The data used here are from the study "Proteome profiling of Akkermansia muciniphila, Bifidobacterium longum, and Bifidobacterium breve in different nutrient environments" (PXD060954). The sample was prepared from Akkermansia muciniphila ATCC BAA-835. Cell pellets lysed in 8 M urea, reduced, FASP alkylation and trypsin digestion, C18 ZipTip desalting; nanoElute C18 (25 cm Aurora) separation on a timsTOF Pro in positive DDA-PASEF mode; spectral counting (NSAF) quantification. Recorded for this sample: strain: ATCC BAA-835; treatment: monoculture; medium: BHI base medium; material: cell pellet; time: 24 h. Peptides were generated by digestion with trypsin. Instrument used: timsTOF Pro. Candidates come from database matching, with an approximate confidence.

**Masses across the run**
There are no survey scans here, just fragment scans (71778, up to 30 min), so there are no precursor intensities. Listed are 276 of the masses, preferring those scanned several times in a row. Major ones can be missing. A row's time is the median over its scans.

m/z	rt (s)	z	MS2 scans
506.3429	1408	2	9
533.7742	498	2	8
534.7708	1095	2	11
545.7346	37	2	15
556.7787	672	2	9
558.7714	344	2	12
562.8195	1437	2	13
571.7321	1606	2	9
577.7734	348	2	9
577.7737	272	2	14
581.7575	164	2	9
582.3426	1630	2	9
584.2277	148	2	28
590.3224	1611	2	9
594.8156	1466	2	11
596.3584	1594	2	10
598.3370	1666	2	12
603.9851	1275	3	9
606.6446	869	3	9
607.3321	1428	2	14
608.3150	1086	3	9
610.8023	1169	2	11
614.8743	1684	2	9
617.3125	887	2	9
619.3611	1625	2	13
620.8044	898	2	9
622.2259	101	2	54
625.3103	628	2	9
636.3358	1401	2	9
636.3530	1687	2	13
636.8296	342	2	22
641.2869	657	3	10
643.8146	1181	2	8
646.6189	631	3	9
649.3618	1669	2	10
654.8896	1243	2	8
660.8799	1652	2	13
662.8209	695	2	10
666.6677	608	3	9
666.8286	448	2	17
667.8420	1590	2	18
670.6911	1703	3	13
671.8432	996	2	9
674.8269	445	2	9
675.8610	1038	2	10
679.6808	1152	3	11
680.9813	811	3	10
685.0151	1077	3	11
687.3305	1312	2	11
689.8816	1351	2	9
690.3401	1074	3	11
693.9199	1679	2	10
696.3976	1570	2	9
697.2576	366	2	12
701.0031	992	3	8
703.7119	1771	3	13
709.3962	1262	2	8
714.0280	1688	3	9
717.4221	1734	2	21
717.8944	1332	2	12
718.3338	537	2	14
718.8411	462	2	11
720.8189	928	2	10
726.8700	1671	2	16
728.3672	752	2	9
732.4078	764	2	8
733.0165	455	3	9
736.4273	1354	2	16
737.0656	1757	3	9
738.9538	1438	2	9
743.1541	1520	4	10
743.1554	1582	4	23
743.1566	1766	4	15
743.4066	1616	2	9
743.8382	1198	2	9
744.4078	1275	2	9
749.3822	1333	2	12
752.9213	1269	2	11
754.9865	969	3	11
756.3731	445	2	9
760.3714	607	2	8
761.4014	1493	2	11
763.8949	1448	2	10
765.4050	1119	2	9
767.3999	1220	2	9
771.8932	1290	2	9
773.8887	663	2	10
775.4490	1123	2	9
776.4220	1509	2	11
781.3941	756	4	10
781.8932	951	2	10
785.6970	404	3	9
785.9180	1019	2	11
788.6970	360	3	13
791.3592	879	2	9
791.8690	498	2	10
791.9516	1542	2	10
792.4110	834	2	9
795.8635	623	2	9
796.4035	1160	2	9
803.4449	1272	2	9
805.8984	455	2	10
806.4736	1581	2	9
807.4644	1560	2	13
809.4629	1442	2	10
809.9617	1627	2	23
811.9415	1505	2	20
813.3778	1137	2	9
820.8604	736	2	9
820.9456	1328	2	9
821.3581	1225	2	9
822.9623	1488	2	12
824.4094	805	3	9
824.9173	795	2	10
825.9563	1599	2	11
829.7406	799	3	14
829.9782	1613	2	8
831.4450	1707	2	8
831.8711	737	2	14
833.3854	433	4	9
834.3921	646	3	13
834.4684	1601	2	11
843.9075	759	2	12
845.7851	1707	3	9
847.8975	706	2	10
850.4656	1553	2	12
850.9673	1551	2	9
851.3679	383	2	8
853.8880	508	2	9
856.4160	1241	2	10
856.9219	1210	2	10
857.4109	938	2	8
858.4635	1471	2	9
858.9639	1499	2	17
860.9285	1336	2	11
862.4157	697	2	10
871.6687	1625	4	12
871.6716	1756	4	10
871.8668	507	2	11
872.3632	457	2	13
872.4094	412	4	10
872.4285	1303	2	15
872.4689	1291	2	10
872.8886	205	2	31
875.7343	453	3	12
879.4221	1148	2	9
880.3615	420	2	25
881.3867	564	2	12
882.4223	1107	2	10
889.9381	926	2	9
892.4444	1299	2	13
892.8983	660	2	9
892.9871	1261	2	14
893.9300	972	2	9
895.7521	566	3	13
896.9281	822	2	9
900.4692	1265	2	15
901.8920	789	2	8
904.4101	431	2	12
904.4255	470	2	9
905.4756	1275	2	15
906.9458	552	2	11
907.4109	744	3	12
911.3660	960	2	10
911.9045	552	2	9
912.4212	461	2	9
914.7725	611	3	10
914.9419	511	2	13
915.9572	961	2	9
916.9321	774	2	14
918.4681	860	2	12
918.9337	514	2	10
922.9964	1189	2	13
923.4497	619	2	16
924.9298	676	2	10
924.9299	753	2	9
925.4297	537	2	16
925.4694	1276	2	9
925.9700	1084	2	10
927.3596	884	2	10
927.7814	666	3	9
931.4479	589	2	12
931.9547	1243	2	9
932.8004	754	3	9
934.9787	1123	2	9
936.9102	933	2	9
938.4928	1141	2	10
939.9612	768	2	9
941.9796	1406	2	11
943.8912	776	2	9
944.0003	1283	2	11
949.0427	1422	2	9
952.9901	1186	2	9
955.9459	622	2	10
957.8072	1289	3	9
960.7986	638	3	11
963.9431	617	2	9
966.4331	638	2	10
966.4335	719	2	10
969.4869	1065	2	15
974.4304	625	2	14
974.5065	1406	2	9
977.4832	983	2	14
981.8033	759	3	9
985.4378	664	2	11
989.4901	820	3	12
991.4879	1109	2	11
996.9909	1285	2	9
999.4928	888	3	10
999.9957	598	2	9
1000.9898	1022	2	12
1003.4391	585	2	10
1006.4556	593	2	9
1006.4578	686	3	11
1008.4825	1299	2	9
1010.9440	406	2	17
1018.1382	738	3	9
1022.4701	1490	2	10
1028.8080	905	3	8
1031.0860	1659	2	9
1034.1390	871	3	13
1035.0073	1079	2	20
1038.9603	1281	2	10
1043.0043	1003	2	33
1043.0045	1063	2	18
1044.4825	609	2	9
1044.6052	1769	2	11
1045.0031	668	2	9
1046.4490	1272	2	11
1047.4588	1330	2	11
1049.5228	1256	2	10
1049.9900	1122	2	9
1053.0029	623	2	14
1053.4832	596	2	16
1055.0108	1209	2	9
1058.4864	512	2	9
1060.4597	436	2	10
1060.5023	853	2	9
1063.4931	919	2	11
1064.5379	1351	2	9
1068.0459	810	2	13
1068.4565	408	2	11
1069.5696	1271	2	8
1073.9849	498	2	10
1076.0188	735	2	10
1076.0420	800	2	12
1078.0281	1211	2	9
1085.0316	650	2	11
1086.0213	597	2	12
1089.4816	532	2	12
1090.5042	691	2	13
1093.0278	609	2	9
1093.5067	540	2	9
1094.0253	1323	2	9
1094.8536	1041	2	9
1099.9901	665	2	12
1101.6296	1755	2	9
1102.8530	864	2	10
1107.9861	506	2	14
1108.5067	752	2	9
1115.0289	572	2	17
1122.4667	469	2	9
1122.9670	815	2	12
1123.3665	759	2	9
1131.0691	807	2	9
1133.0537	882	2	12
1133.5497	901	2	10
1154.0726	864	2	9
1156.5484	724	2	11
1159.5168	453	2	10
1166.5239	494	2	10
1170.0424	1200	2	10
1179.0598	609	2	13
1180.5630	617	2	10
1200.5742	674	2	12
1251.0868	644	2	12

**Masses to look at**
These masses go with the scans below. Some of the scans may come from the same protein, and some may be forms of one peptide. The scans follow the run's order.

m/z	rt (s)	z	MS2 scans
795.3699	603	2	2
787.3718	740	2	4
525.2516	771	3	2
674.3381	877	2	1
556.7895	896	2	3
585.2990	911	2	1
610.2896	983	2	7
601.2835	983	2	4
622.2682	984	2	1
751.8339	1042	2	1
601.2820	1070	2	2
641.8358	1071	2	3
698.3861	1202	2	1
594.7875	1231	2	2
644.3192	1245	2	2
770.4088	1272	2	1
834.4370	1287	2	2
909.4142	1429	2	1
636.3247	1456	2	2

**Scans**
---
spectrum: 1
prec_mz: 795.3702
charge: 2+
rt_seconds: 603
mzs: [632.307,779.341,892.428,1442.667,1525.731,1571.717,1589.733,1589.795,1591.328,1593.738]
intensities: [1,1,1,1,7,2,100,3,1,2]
Peptide matches:
1. FKGDSYIM[Oxidation]GSAANGR (0.90)
From: Outer membrane autotransporter barrel domain protein (Amuc_0687, B2UPY9)
Peak labels: y7 632.31, y8 779.34, y9 892.43, y14 1442.67, parent 1589.73

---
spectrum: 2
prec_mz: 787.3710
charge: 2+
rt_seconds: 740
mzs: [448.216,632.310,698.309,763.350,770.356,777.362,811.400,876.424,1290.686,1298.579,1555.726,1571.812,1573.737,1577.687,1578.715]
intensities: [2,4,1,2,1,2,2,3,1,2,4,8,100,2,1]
Compared with scan 1, the neutral mass is about 16.00 Da lighter. The peaks in common include that scan's y7. Shifted by that mass: scan 1's y8 to 763.35, y9 to 876.42.
Peptide matches:
1. FKGDSYIMGSAANGR (0.90)
From: Outer membrane autotransporter barrel domain protein (Amuc_0687, B2UPY9)
Peak labels: y7 632.31, y8 763.35, y9 876.42, y13 1298.58, b4 448.22, b6 698.31, b7 811.40, parent 1573.74

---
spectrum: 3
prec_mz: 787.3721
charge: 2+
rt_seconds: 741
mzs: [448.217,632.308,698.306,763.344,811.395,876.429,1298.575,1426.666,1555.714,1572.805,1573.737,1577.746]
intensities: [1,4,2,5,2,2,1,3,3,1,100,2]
The same precursor as scan 2 and at about the same time. Shared peaks include that scan's b4, b6, b7, y7, y8, y9 and y13.
Peptide matches:
1. FKGDSYIMGSAANGR (0.90)
From: Outer membrane autotransporter barrel domain protein (Amuc_0687, B2UPY9)
Peak labels: y7 632.31, y8 763.34, y9 876.43, y13 1298.58, y14 1426.67, b4 448.22, b6 698.31, b7 811.40, parent 1573.74

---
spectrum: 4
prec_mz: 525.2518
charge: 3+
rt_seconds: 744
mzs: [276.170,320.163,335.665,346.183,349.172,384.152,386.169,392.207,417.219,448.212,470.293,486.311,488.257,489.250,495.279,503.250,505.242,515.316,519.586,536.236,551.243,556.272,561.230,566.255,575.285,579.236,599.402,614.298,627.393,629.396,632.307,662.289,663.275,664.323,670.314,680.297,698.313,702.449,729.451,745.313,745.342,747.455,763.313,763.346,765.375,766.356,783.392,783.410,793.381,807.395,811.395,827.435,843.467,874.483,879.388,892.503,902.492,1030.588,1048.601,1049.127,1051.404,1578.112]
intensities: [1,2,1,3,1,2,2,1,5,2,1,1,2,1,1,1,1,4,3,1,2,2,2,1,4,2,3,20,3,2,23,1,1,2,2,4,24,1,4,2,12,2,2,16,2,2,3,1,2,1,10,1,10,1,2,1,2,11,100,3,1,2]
Same neutral mass as scan 3, at another charge and at about the same time. The peaks in common include scan 3's b4, b6, b7, y7 and y8.
Peptide matches:
1. FKGDSYIMGSAANGR (0.99)
From: Outer membrane autotransporter barrel domain protein (Amuc_0687, B2UPY9)
Peak labels: y3 346.18, y4 417.22, y5 488.26, y6 575.29, y7 632.31, y8 763.35, b2 276.17, b4 448.21, b6 698.31, b7 811.40, y7-H2O 614.30, y8-H2O 745.34, b6-H2O 680.30, b7-H2O 793.38, a6 670.31

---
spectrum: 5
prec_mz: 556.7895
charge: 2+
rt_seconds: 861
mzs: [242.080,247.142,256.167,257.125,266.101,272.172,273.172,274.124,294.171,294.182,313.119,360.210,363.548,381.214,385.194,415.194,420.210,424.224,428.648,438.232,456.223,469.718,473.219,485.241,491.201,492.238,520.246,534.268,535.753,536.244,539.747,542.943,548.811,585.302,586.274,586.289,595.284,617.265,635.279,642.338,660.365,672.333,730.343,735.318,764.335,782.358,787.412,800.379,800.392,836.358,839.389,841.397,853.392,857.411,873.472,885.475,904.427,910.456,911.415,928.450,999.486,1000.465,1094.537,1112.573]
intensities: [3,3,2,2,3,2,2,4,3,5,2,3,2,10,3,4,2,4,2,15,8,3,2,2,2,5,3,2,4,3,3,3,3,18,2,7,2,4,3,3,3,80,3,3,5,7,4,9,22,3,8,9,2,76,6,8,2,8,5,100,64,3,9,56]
Peptide matches:
1. IAAGQSFGSFK (0.99)
From: Outer membrane autotransporter barrel domain protein (Amuc_0687, B2UPY9)
Peak labels: y2 294.18, y3 381.21, y4 438.23, y5 585.30, y6 672.33, y7 800.39, y8 857.41, y9 928.45, y10 999.49, b3 256.17, y8-H2O²⁺ 420.21, y9-NH3 911.42, y9-NH3²⁺ 456.22, b5-NH3 424.22, parent 1112.57, internal AGQ 257.13

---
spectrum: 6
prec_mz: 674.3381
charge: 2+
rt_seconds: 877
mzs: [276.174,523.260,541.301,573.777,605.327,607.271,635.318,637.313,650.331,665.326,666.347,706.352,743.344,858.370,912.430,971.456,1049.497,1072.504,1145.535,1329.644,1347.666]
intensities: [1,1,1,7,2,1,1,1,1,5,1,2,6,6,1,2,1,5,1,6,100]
Peptide matches:
1. KFTLDGYGAYGR (0.90)
From: Outer membrane autotransporter barrel domain protein (Amuc_0687, B2UPY9)
Peak labels: y5 523.26, y7 743.34, y8 858.37, y9 971.46, y10 1072.50, b2 276.17, b5 605.33, parent-H2O²⁺ 665.33, parent 1347.67

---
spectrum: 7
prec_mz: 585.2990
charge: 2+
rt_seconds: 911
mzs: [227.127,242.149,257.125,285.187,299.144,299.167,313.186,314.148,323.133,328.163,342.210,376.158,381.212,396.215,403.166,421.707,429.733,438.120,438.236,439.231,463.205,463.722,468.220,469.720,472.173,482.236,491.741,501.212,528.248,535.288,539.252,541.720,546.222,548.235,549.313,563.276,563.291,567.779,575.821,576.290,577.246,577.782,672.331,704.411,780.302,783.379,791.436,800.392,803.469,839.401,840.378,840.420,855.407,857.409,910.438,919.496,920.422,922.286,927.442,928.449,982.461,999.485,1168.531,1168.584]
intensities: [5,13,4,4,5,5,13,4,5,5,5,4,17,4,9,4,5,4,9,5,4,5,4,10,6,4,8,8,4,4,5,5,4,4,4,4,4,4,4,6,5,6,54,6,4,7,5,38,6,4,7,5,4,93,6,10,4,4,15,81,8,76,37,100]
Relative to scan 5, the neutral mass is about 57.02 Da heavier. Recurring here: that scan's y3, y4, y6, y7, y8, y9 and y10. Shifted by that mass: scan 5's b3 to 313.19 (b4 here).
Peptide matches:
1. GIAAGQSFGSFK (0.99)
From: Outer membrane autotransporter barrel domain protein (Amuc_0687, B2UPY9)
Peak labels: y3 381.21, y4 438.24, y6 672.33, y7 800.39, y8 857.41, y9 928.45, y10 999.49, b3 242.15, b4 313.19, y8-H2O 839.40, y8-NH3 840.38, y9-H2O 910.44, y10-NH3 982.46, parent-H2O²⁺ 576.29, internal AGQ 257.13

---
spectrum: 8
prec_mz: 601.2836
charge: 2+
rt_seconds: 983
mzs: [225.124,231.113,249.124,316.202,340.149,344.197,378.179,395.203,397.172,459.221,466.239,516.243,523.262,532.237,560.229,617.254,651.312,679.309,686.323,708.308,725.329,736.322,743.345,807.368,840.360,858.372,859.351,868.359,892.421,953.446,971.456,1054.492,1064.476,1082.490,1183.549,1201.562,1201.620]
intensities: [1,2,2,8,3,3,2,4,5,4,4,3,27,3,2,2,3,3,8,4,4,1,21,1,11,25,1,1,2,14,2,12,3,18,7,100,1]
Peptide matches:
1. FT[Dehydrated]LDGYGAYGR (0.40)
2. FTLD[Dehydrated]GYGAYGR (0.30)
From: Outer membrane autotransporter barrel domain protein (Amuc_0687, B2UPY9), if the peptide is right
Peak labels, taking the likeliest candidate: y3 395.20, y4 466.24, y5 523.26, y6 686.32, y7 743.35, y8 858.37, y9 971.46, y10 1054.49, b2 231.11, b3 344.20, b4 459.22, b5 516.24, b6 679.31, b7 736.32, b8 807.37, y3-NH3 378.18, y8-H2O 840.36, y9-H2O 953.45, a3 316.20, a6 651.31, parent 1201.56

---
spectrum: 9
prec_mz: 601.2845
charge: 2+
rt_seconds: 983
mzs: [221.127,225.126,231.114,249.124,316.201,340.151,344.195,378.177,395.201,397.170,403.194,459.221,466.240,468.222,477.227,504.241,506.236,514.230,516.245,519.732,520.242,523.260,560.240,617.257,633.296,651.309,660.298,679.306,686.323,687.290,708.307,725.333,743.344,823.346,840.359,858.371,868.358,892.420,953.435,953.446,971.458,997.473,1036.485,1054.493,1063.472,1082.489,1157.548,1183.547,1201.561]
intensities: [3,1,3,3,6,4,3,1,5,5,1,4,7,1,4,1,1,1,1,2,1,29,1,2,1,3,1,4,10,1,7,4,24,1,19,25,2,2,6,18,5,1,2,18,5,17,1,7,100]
Relative to scan 6, this peptide measures about 146.11 Da lighter. Shared peaks include scan 6's y5 and y7. Shifted by that mass: that scan's b5 to 459.22 (b4 here).
Peptide matches:
1. FTLD[Dehydrated]GYGAYGR (0.85)
From: Outer membrane autotransporter barrel domain protein (Amuc_0687, B2UPY9)
Peak labels: y3 395.20, y4 466.24, y5 523.26, y6 686.32, y7 743.34, y8 840.36, y9 953.45, y9²⁺ 477.23, y10 1054.49, b2 249.12, b4 459.22, b5 516.25, b6 679.31, y3-NH3 378.18, y5-NH3 506.24, y9-H2O²⁺ 468.22, y10-H2O 1036.49, b2-H2O 231.11, b3-H2O 344.20, a2 221.13, a6 651.31, parent 1201.56

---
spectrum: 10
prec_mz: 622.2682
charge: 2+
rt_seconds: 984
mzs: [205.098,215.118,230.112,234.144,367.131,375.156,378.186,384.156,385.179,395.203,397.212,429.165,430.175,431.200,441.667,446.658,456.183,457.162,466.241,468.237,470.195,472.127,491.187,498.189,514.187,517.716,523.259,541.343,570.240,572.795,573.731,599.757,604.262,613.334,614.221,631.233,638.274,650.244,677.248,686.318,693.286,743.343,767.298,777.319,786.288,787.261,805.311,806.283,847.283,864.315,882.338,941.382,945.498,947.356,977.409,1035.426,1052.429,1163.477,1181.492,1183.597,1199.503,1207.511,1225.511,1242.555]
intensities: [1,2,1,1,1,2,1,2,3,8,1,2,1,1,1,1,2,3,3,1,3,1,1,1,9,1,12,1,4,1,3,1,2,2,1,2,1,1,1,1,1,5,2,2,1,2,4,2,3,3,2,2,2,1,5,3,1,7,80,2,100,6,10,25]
Peptide matches:
1. FTLDGYGAYGR + an aluminium ion in place of three protons (+23.958 Da) (site open) (0.40)
From: Outer membrane autotransporter barrel domain protein (Amuc_0687, B2UPY9), if the peptide is right
Peak labels: y3 395.20, y4 466.24, y5 523.26, y6 686.32, y7 743.34, y8 882.34, y8²⁺ 441.67, y8-H2O 864.32, y9-H2O 977.41

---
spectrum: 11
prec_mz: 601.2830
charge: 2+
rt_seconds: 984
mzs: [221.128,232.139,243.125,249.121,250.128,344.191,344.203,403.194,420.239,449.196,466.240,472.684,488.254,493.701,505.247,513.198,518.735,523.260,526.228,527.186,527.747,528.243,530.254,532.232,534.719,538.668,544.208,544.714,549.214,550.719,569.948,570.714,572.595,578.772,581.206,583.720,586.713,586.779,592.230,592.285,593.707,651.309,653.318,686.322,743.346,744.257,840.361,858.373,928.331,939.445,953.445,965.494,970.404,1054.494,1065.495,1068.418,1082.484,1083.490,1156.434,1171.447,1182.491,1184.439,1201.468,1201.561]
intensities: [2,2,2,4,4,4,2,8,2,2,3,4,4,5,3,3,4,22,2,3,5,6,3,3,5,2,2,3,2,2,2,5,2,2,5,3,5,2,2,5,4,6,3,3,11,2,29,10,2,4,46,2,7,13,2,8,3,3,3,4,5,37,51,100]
The same precursor as scan 9 and at about the same time. Recurring here: that scan's b2, y4, y5, y6, y7, y8, y9 and y10.
Peptide matches:
1. FTLD[Dehydrated]GYGAYGR (0.90)
From: Outer membrane autotransporter barrel domain protein (Amuc_0687, B2UPY9)
Peak labels: y2 232.14, y4 466.24, y5 523.26, y6 686.32, y7 743.35, y8 840.36, y9 953.45, y10 1054.49, y10²⁺ 527.75, b2 249.12, b3-H2O 344.19, a2 221.13, parent-H2O²⁺ 592.29, parent 1201.56

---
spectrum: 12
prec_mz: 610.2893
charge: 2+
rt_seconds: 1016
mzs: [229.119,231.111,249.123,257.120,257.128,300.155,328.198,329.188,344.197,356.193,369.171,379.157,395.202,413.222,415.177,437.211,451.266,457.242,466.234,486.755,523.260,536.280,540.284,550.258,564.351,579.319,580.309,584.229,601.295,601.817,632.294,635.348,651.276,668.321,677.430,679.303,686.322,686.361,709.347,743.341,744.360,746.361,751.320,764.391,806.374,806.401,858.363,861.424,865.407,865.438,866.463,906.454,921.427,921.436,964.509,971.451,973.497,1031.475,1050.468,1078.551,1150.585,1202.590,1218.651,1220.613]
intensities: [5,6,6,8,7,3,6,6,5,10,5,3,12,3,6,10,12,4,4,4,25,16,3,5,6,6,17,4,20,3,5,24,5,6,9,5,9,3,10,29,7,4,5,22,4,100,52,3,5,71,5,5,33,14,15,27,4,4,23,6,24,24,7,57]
Relative to scan 9, this peptide measures about 18.01 Da heavier. The peaks in common include scan 9's b2, y3, y4, y5, y6 and y7. Moved by the same mass: scan 9's y8 to 858.36, y9 to 971.45.
Peptide matches:
1. FTLDGYGAYGR (0.99)
From: Outer membrane autotransporter barrel domain protein (Amuc_0687, B2UPY9)
Peak labels: y3 395.20, y4 466.23, y5 523.26, y6 686.32, y7 743.34, y8 858.36, y9 971.45, b2 249.12, b2-H2O 231.11, b3-H2O 344.20, b6-H2O 679.30
Another precursor seems to contribute: AANVTEVVFDR/2 at m/z 610.82, with b3 257.12, b4 356.19, y3 437.21, y4 536.28, y5 635.35, y6 764.39, y7 865.44, y8 964.51, y9 1078.55

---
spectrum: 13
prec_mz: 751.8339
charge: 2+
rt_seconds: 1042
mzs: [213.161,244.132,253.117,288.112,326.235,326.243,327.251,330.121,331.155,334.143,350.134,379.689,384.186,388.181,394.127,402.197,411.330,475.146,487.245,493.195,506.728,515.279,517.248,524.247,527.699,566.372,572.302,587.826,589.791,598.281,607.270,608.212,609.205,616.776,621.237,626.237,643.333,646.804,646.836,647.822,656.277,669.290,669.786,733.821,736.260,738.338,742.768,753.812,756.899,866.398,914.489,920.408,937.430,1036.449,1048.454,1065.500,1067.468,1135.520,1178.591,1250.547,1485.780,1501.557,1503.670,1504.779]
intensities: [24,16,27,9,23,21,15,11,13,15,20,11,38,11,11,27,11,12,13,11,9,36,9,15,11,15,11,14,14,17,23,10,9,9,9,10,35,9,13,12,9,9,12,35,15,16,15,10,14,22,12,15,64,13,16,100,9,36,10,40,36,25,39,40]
Peptide matches:
1. DKTGIGADYDVDSF (0.99)
From: Outer membrane autotransporter barrel domain protein (Amuc_0687, B2UPY9)
Peak labels: y2 253.12, b4 402.20, b5 515.28, b6 572.30, b7 643.33, b8²⁺ 379.69, b10 1036.45, b11 1135.52, b12 1250.55, b13²⁺ 669.29, y3-H2O 350.13, b4-H2O 384.19, b12-H2O²⁺ 616.78, b13²⁺ M+1 669.79

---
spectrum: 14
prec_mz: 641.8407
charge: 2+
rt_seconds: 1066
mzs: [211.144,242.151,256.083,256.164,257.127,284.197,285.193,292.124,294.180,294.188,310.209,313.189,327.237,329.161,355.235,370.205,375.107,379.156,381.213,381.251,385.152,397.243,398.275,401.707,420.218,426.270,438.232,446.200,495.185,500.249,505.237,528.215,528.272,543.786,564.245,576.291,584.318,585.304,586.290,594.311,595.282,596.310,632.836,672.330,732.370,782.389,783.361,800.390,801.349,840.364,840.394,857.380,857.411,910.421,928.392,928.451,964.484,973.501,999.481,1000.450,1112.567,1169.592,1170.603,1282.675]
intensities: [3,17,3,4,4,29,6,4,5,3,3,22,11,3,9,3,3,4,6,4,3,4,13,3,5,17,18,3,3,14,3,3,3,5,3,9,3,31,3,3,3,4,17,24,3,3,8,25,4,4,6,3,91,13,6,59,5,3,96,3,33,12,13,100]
Against scan 7, this peptide measures about 113.08 Da heavier. Recurring here: that scan's y3, y4, y6, y7, y8, y9 and y10. Moved by the same mass: that scan's b3 to 355.24 (b4 here), b4 to 426.27 (b5 here).
Peptide matches:
1. IGIAAGQSFGSFK (0.99)
From: Outer membrane autotransporter barrel domain protein (Amuc_0687, B2UPY9)
Peak labels: y2 294.18, y3 381.21, y4 438.23, y5 585.30, y6 672.33, y7 800.39, y8 857.41, y9 928.45, y10 999.48, y10²⁺ 500.25, y11 1112.57, y12 1169.59, b3 284.20, b4 355.24, b5 426.27, y4-H2O 420.22, y7-H2O 782.39, y7-NH3 783.36, y8-NH3 840.39, y12-H2O²⁺ 576.29, a4 327.24, a5 398.28, parent-H2O²⁺ 632.84, parent 1282.68, internal GIA 242.15, internal IAA 256.16, internal GIAA 313.19, y12 M+1 1170.60

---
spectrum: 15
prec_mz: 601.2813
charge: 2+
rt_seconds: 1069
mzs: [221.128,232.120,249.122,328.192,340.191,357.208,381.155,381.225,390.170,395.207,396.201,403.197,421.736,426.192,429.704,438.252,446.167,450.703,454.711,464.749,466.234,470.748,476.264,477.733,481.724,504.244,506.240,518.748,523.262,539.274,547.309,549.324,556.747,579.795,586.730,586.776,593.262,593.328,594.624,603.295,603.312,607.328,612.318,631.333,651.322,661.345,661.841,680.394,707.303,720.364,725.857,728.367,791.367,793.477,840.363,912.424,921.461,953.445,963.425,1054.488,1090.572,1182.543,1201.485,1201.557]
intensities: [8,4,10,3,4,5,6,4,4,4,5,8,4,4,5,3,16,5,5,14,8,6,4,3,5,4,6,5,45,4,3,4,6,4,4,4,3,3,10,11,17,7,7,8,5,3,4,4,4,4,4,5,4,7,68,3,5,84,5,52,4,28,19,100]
The same precursor as scan 11. Recurring here: scan 11's b2, y4, y5, y8, y9 and y10.
Peptide matches:
1. FTLD[Dehydrated]GYGAYGR (0.85)
From: Outer membrane autotransporter barrel domain protein (Amuc_0687, B2UPY9)
Peak labels: y3 395.21, y4 466.23, y5 523.26, y8 840.36, y9 953.45, y10 1054.49, b2 249.12, y5-NH3 506.24, y10-H2O²⁺ 518.75, a2 221.13, parent 1201.56

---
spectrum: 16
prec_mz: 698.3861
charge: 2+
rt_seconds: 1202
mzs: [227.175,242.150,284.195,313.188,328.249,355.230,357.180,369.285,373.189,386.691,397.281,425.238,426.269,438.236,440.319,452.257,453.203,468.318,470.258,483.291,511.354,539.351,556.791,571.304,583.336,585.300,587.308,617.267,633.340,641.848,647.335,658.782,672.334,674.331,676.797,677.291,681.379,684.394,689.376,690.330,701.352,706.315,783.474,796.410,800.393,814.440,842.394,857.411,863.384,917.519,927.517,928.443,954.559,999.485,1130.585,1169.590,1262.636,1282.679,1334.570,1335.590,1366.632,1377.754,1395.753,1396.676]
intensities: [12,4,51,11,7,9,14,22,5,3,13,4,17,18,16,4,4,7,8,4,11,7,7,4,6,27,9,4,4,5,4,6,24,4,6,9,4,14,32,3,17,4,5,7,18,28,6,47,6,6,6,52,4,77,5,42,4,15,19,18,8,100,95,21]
Against scan 14, the neutral mass is about 113.09 Da heavier. Recurring here: scan 14's y4, y5, y6, y7, y8, y9, y10 and y12. Shifted by that mass, divided by the ion's charge: scan 14's b3 to 397.28 (b4 here), b4 to 468.32 (b5 here), b5 to 539.35 (b6 here), y10²⁺ to 556.79 (y11²⁺ here).
Peptide matches:
1. LIGIAAGQSFGSFK (0.99)
From: Outer membrane autotransporter barrel domain protein (Amuc_0687, B2UPY9)
Peak labels: y4 438.24, y5 585.30, y6 672.33, y7 800.39, y8 857.41, y9 928.44, y10 999.49, y11²⁺ 556.79, y12 1169.59, y13 1282.68, y13²⁺ 641.85, b2 227.18, b3 284.20, b4 397.28, b5 468.32, b6 539.35, y13-NH3²⁺ 633.34, a4 369.29, a5 440.32, parent-H2O²⁺ 689.38, parent 1395.75, internal GIA 242.15, internal GIAA 313.19

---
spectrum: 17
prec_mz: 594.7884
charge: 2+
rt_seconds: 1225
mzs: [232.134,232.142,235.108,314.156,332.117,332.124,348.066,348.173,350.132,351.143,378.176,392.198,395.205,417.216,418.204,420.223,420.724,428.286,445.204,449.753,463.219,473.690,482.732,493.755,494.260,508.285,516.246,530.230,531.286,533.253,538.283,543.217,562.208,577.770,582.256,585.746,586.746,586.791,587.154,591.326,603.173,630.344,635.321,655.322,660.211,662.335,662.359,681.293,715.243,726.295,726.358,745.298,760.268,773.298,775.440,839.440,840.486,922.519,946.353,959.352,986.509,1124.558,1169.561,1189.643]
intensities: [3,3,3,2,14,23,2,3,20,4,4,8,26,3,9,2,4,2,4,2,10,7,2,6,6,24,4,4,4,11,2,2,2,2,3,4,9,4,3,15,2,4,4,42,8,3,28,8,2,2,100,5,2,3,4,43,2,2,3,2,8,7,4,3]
Peptide matches:
1. DSFLAM[Oxidation]IYGR (0.99)
From: Outer membrane autotransporter barrel domain protein (Amuc_0687, B2UPY9)
Peak labels: y2 232.14, y3 395.21, y4 508.29, y5 655.32, y6 726.36, y7 839.44, y7²⁺ 420.22, y8 986.51, y8²⁺ 493.76, b3 350.13, b4 463.22, b6 681.29, y3-NH3 378.18, y5-CH4SO 591.33, y6-CH4SO 662.36, y7-CH4SO 775.44, b3-H2O 332.12, b4-H2O 445.20, b5-H2O 516.25, internal SF 235.11, y8²⁺ M+1 494.26

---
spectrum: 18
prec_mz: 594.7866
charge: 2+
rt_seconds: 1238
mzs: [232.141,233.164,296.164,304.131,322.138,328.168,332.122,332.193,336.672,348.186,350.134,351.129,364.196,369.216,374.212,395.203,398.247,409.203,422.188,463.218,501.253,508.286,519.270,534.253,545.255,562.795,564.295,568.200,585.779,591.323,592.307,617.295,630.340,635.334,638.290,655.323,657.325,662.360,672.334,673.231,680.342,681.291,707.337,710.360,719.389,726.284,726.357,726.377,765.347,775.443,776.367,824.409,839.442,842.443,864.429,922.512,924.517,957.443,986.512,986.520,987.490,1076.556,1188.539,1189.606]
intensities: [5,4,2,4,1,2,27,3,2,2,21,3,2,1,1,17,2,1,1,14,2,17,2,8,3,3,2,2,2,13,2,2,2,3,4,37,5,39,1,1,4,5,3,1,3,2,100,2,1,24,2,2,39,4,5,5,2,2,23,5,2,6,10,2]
Same precursor as scan 17 and at about the same time. Recurring here: that scan's b6, y2, y3, y4, y5, y6, y7 and y8.
Peptide matches:
1. DSFLAM[Oxidation]IYGR (0.99)
From: Outer membrane autotransporter barrel domain protein (Amuc_0687, B2UPY9)
Peak labels: y2 232.14, y3 395.20, y4 508.29, y5 655.32, y5²⁺ 328.17, y6 726.36, y7 839.44, y8 986.51, b3 350.13, b4 463.22, b5 534.25, b6 681.29, b8 957.44, y5-CH4SO 591.32, y5-NH3 638.29, y5-CH4SO²⁺ 296.16, y6-CH4SO 662.36, y7-CH4SO 775.44, y8-CH4SO 922.51, b3-H2O 332.12, b6-CH4SO 617.30, b7-H2O 776.37, a3 322.14, parent-H2O²⁺ 585.78, internal FLA 332.19

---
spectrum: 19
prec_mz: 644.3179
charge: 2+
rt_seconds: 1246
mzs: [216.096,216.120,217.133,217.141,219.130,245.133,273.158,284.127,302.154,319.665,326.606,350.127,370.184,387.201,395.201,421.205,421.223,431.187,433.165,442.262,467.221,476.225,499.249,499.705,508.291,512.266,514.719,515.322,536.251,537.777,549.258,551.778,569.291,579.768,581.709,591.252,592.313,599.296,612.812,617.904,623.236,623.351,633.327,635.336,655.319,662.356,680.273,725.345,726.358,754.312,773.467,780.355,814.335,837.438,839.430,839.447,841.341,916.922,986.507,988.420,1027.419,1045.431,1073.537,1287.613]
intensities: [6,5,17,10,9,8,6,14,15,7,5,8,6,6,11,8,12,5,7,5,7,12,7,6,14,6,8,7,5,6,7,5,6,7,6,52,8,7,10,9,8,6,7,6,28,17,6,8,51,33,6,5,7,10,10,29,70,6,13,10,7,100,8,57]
Relative to scan 17, this peptide measures about 99.06 Da heavier. Recurring here: scan 17's y3, y4, y5, y6, y7 and y8. Shifted by that mass: scan 17's b6 to 780.36 (b7 here).
Peptide matches:
1. VDSFLAM[Oxidation]IYGR (0.90)
From: Outer membrane autotransporter barrel domain protein (Amuc_0687, B2UPY9)
Peak labels: y3 395.20, y4 508.29, y5 655.32, y6 726.36, y7 839.45, y8 986.51, y9 1073.54, b6 633.33, b7 780.36, y6-CH4SO 662.36, b4-H2O 431.19

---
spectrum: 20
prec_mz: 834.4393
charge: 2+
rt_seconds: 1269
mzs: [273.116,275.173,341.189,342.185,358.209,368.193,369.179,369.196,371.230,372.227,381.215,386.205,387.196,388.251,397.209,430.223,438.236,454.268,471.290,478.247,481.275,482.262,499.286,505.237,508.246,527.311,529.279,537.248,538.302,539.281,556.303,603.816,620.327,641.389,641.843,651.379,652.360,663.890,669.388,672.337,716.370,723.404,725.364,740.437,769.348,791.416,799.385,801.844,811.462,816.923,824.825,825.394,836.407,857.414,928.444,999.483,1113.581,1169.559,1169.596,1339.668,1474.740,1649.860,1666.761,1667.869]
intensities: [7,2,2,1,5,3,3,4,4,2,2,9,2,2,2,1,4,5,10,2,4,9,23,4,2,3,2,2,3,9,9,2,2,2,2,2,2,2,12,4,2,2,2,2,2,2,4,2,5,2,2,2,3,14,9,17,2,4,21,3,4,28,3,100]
Against scan 16, this peptide measures about 272.11 Da heavier. Shared peaks include that scan's y4, y6, y8, y9, y10, y12 and y13²⁺. Shifted by that mass: that scan's b2 to 499.29 (b5 here), b3 to 556.30 (b6 here), b4 to 669.39 (b7 here), b5 to 740.44 (b8 here), b6 to 811.46 (b9 here).
Peptide matches:
1. QGSLIGIAAGQSFGSFK (0.99)
From: Outer membrane autotransporter barrel domain protein (Amuc_0687, B2UPY9)
Peak labels: y3 381.22, y4 438.24, y6 672.34, y8 857.41, y9 928.44, y10 999.48, y12 1169.60, y13²⁺ 641.84, b3 273.12, b4 386.21, b5 499.29, b6 556.30, b7 669.39, b8 740.44, b9 811.46, b4-H2O 368.19, b4-NH3 369.18, b5-H2O 481.28, b5-NH3 482.26, b6-H2O 538.30, b6-NH3 539.28, b7-H2O 651.38, b7-NH3 652.36, b8-NH3 723.40, a4 358.21, a5 471.29, parent 1667.87, internal GSLI 371.23

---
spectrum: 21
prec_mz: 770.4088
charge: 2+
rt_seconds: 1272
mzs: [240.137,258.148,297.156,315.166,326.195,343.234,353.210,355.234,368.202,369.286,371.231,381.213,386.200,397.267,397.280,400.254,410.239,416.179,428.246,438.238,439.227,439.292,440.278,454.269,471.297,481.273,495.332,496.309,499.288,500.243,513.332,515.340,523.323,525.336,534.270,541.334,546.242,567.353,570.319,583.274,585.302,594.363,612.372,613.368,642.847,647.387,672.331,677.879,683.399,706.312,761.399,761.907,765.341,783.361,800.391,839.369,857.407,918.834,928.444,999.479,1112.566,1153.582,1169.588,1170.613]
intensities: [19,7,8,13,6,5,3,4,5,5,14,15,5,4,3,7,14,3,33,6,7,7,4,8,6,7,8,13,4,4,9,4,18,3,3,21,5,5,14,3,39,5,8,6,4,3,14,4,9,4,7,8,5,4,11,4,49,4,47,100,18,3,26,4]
Compared with scan 20, this peptide measures about 128.06 Da lighter. Recurring here: scan 20's y3, y4, y6, y8, y9, y10 and y12. Moved by the same mass: scan 20's b4 to 258.15 (b3 here), b5 to 371.23 (b4 here), b6 to 428.25 (b5 here), b7 to 541.33 (b6 here), b8 to 612.37 (b7 here).
Peptide matches:
1. GSLIGIAAGQSFGSFK (0.99)
From: Outer membrane autotransporter barrel domain protein (Amuc_0687, B2UPY9)
Peak labels: y3 381.21, y4 438.24, y5 585.30, y6 672.33, y7 800.39, y8 857.41, y9 928.44, y10 999.48, y10²⁺ 500.24, y11 1112.57, y12 1169.59, b3 258.15, b4 371.23, b5 428.25, b6 541.33, b7 612.37, b8 683.40, y7-NH3 783.36, b3-H2O 240.14, b4-H2O 353.21, b5-H2O 410.24, b6-H2O 523.32, b7-H2O 594.36, a4 343.23, a5 400.25, a6 513.33, parent-H2O²⁺ 761.40, parent-NH3²⁺ 761.91, internal IGIA 355.23, internal LIGI 397.28

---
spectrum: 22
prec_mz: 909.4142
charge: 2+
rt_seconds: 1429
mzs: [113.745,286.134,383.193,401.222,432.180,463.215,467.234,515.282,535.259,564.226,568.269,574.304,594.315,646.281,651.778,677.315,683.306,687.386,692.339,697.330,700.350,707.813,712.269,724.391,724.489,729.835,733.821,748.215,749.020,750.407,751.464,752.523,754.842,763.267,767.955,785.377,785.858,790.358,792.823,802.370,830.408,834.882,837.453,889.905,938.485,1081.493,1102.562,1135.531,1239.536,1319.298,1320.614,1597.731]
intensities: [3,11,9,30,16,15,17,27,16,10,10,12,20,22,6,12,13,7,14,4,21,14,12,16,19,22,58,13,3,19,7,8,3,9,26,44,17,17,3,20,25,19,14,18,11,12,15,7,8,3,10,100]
Relative to scan 13, this peptide measures about 315.16 Da heavier. Recurring here: that scan's b5 and b11. Shifted by that mass: scan 13's y2 to 568.27 (y5 here).
Peptide matches:
1. DKTGIGADYDVDSFLAM (0.60)
From: Outer membrane autotransporter barrel domain protein (Amuc_0687, B2UPY9), if the peptide is right
Peak labels: y5 568.27, y6 683.31, b5 515.28, b11 1135.53, b15 1597.73, b16²⁺ 834.88, b14-H2O²⁺ 733.82, b15-H2O²⁺ 790.36, internal DSFL 463.22

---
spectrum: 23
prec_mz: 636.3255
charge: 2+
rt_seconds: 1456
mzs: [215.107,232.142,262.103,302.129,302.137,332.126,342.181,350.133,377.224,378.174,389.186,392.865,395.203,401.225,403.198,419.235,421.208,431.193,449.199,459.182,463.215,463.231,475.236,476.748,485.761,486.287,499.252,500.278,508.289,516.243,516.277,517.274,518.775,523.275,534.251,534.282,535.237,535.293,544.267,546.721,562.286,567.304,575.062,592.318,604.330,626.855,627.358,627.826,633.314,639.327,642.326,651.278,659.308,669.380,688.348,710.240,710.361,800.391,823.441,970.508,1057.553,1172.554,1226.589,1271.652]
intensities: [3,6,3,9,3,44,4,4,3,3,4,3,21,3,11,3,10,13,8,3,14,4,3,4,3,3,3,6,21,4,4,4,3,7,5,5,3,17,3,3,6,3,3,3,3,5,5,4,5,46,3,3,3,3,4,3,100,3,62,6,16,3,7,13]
Against scan 19, the neutral mass is about 15.98 Da lighter. The peaks in common include that scan's b6, y3 and y4. Shifted by that mass: scan 19's y5 to 639.33, y6 to 710.36, y8 to 970.51, y9 to 1057.55.
Peptide matches:
1. VDSFLAMIYGR (0.99)
From: Outer membrane autotransporter barrel domain protein (Amuc_0687, B2UPY9)
Peak labels: y2 232.14, y3 395.20, y4 508.29, y5 639.33, y6 710.36, y7 823.44, y8 970.51, y8²⁺ 485.76, y9 1057.55, y10 1172.55, b2 215.11, b3 302.14, b4 449.20, b5 562.29, b6 633.31, y3-NH3 378.17, b4-H2O 431.19, b5-H2O 544.27, a4 421.21, internal DSF-H2O 332.13, internal DSF 350.13, internal DSFL 463.22

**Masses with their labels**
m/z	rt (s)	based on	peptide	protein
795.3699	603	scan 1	FKGDSYIM[Oxidation]GSAANGR	Outer membrane autotransporter barrel domain protein (B2UPY9)
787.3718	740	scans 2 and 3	FKGDSYIMGSAANGR	Outer membrane autotransporter barrel domain protein (B2UPY9)
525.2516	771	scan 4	FKGDSYIMGSAANGR	Outer membrane autotransporter barrel domain protein (B2UPY9)
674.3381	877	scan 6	KFTLDGYGAYGR	Outer membrane autotransporter barrel domain protein (B2UPY9)
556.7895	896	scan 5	IAAGQSFGSFK	Outer membrane autotransporter barrel domain protein (B2UPY9)
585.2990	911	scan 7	GIAAGQSFGSFK	Outer membrane autotransporter barrel domain protein (B2UPY9)
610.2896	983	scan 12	FTLDGYGAYGR	Outer membrane autotransporter barrel domain protein (B2UPY9)
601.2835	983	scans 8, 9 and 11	FTLD[Dehydrated]GYGAYGR	Outer membrane autotransporter barrel domain protein (B2UPY9)
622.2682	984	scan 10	FTLDGYGAYGR plus an aluminium ion in place of three protons (+23.958 Da), site not determined (only a guess)	Outer membrane autotransporter barrel domain protein (B2UPY9), if the peptide is right
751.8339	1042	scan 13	DKTGIGADYDVDSF	Outer membrane autotransporter barrel domain protein (B2UPY9)
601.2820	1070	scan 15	FTLD[Dehydrated]GYGAYGR	Outer membrane autotransporter barrel domain protein (B2UPY9)
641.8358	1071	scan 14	IGIAAGQSFGSFK	Outer membrane autotransporter barrel domain protein (B2UPY9)
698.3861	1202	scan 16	LIGIAAGQSFGSFK	Outer membrane autotransporter barrel domain protein (B2UPY9)
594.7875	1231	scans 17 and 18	DSFLAM[Oxidation]IYGR	Outer membrane autotransporter barrel domain protein (B2UPY9)
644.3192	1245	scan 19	VDSFLAM[Oxidation]IYGR	Outer membrane autotransporter barrel domain protein (B2UPY9)
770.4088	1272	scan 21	GSLIGIAAGQSFGSFK	Outer membrane autotransporter barrel domain protein (B2UPY9)
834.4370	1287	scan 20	QGSLIGIAAGQSFGSFK	Outer membrane autotransporter barrel domain protein (B2UPY9)
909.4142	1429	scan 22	DKTGIGADYDVDSFLAM (uncertain)	Outer membrane autotransporter barrel domain protein (B2UPY9), if the peptide is right
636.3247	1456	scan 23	VDSFLAMIYGR	Outer membrane autotransporter barrel domain protein (B2UPY9)

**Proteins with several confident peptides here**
- Scans 1, 2, 3, 4, 5, 6, 7, 9, 11, 12, 13, 14, 15, 16, 17, 18, 19, 20, 21 and 23: 12 peptides of Outer membrane autotransporter barrel domain protein (Amuc_0687, B2UPY9). These scans cover residues 811-848, 856-867 and 870-884 of its 1044 residues. Scans 8, 10 and 22 may belong here too.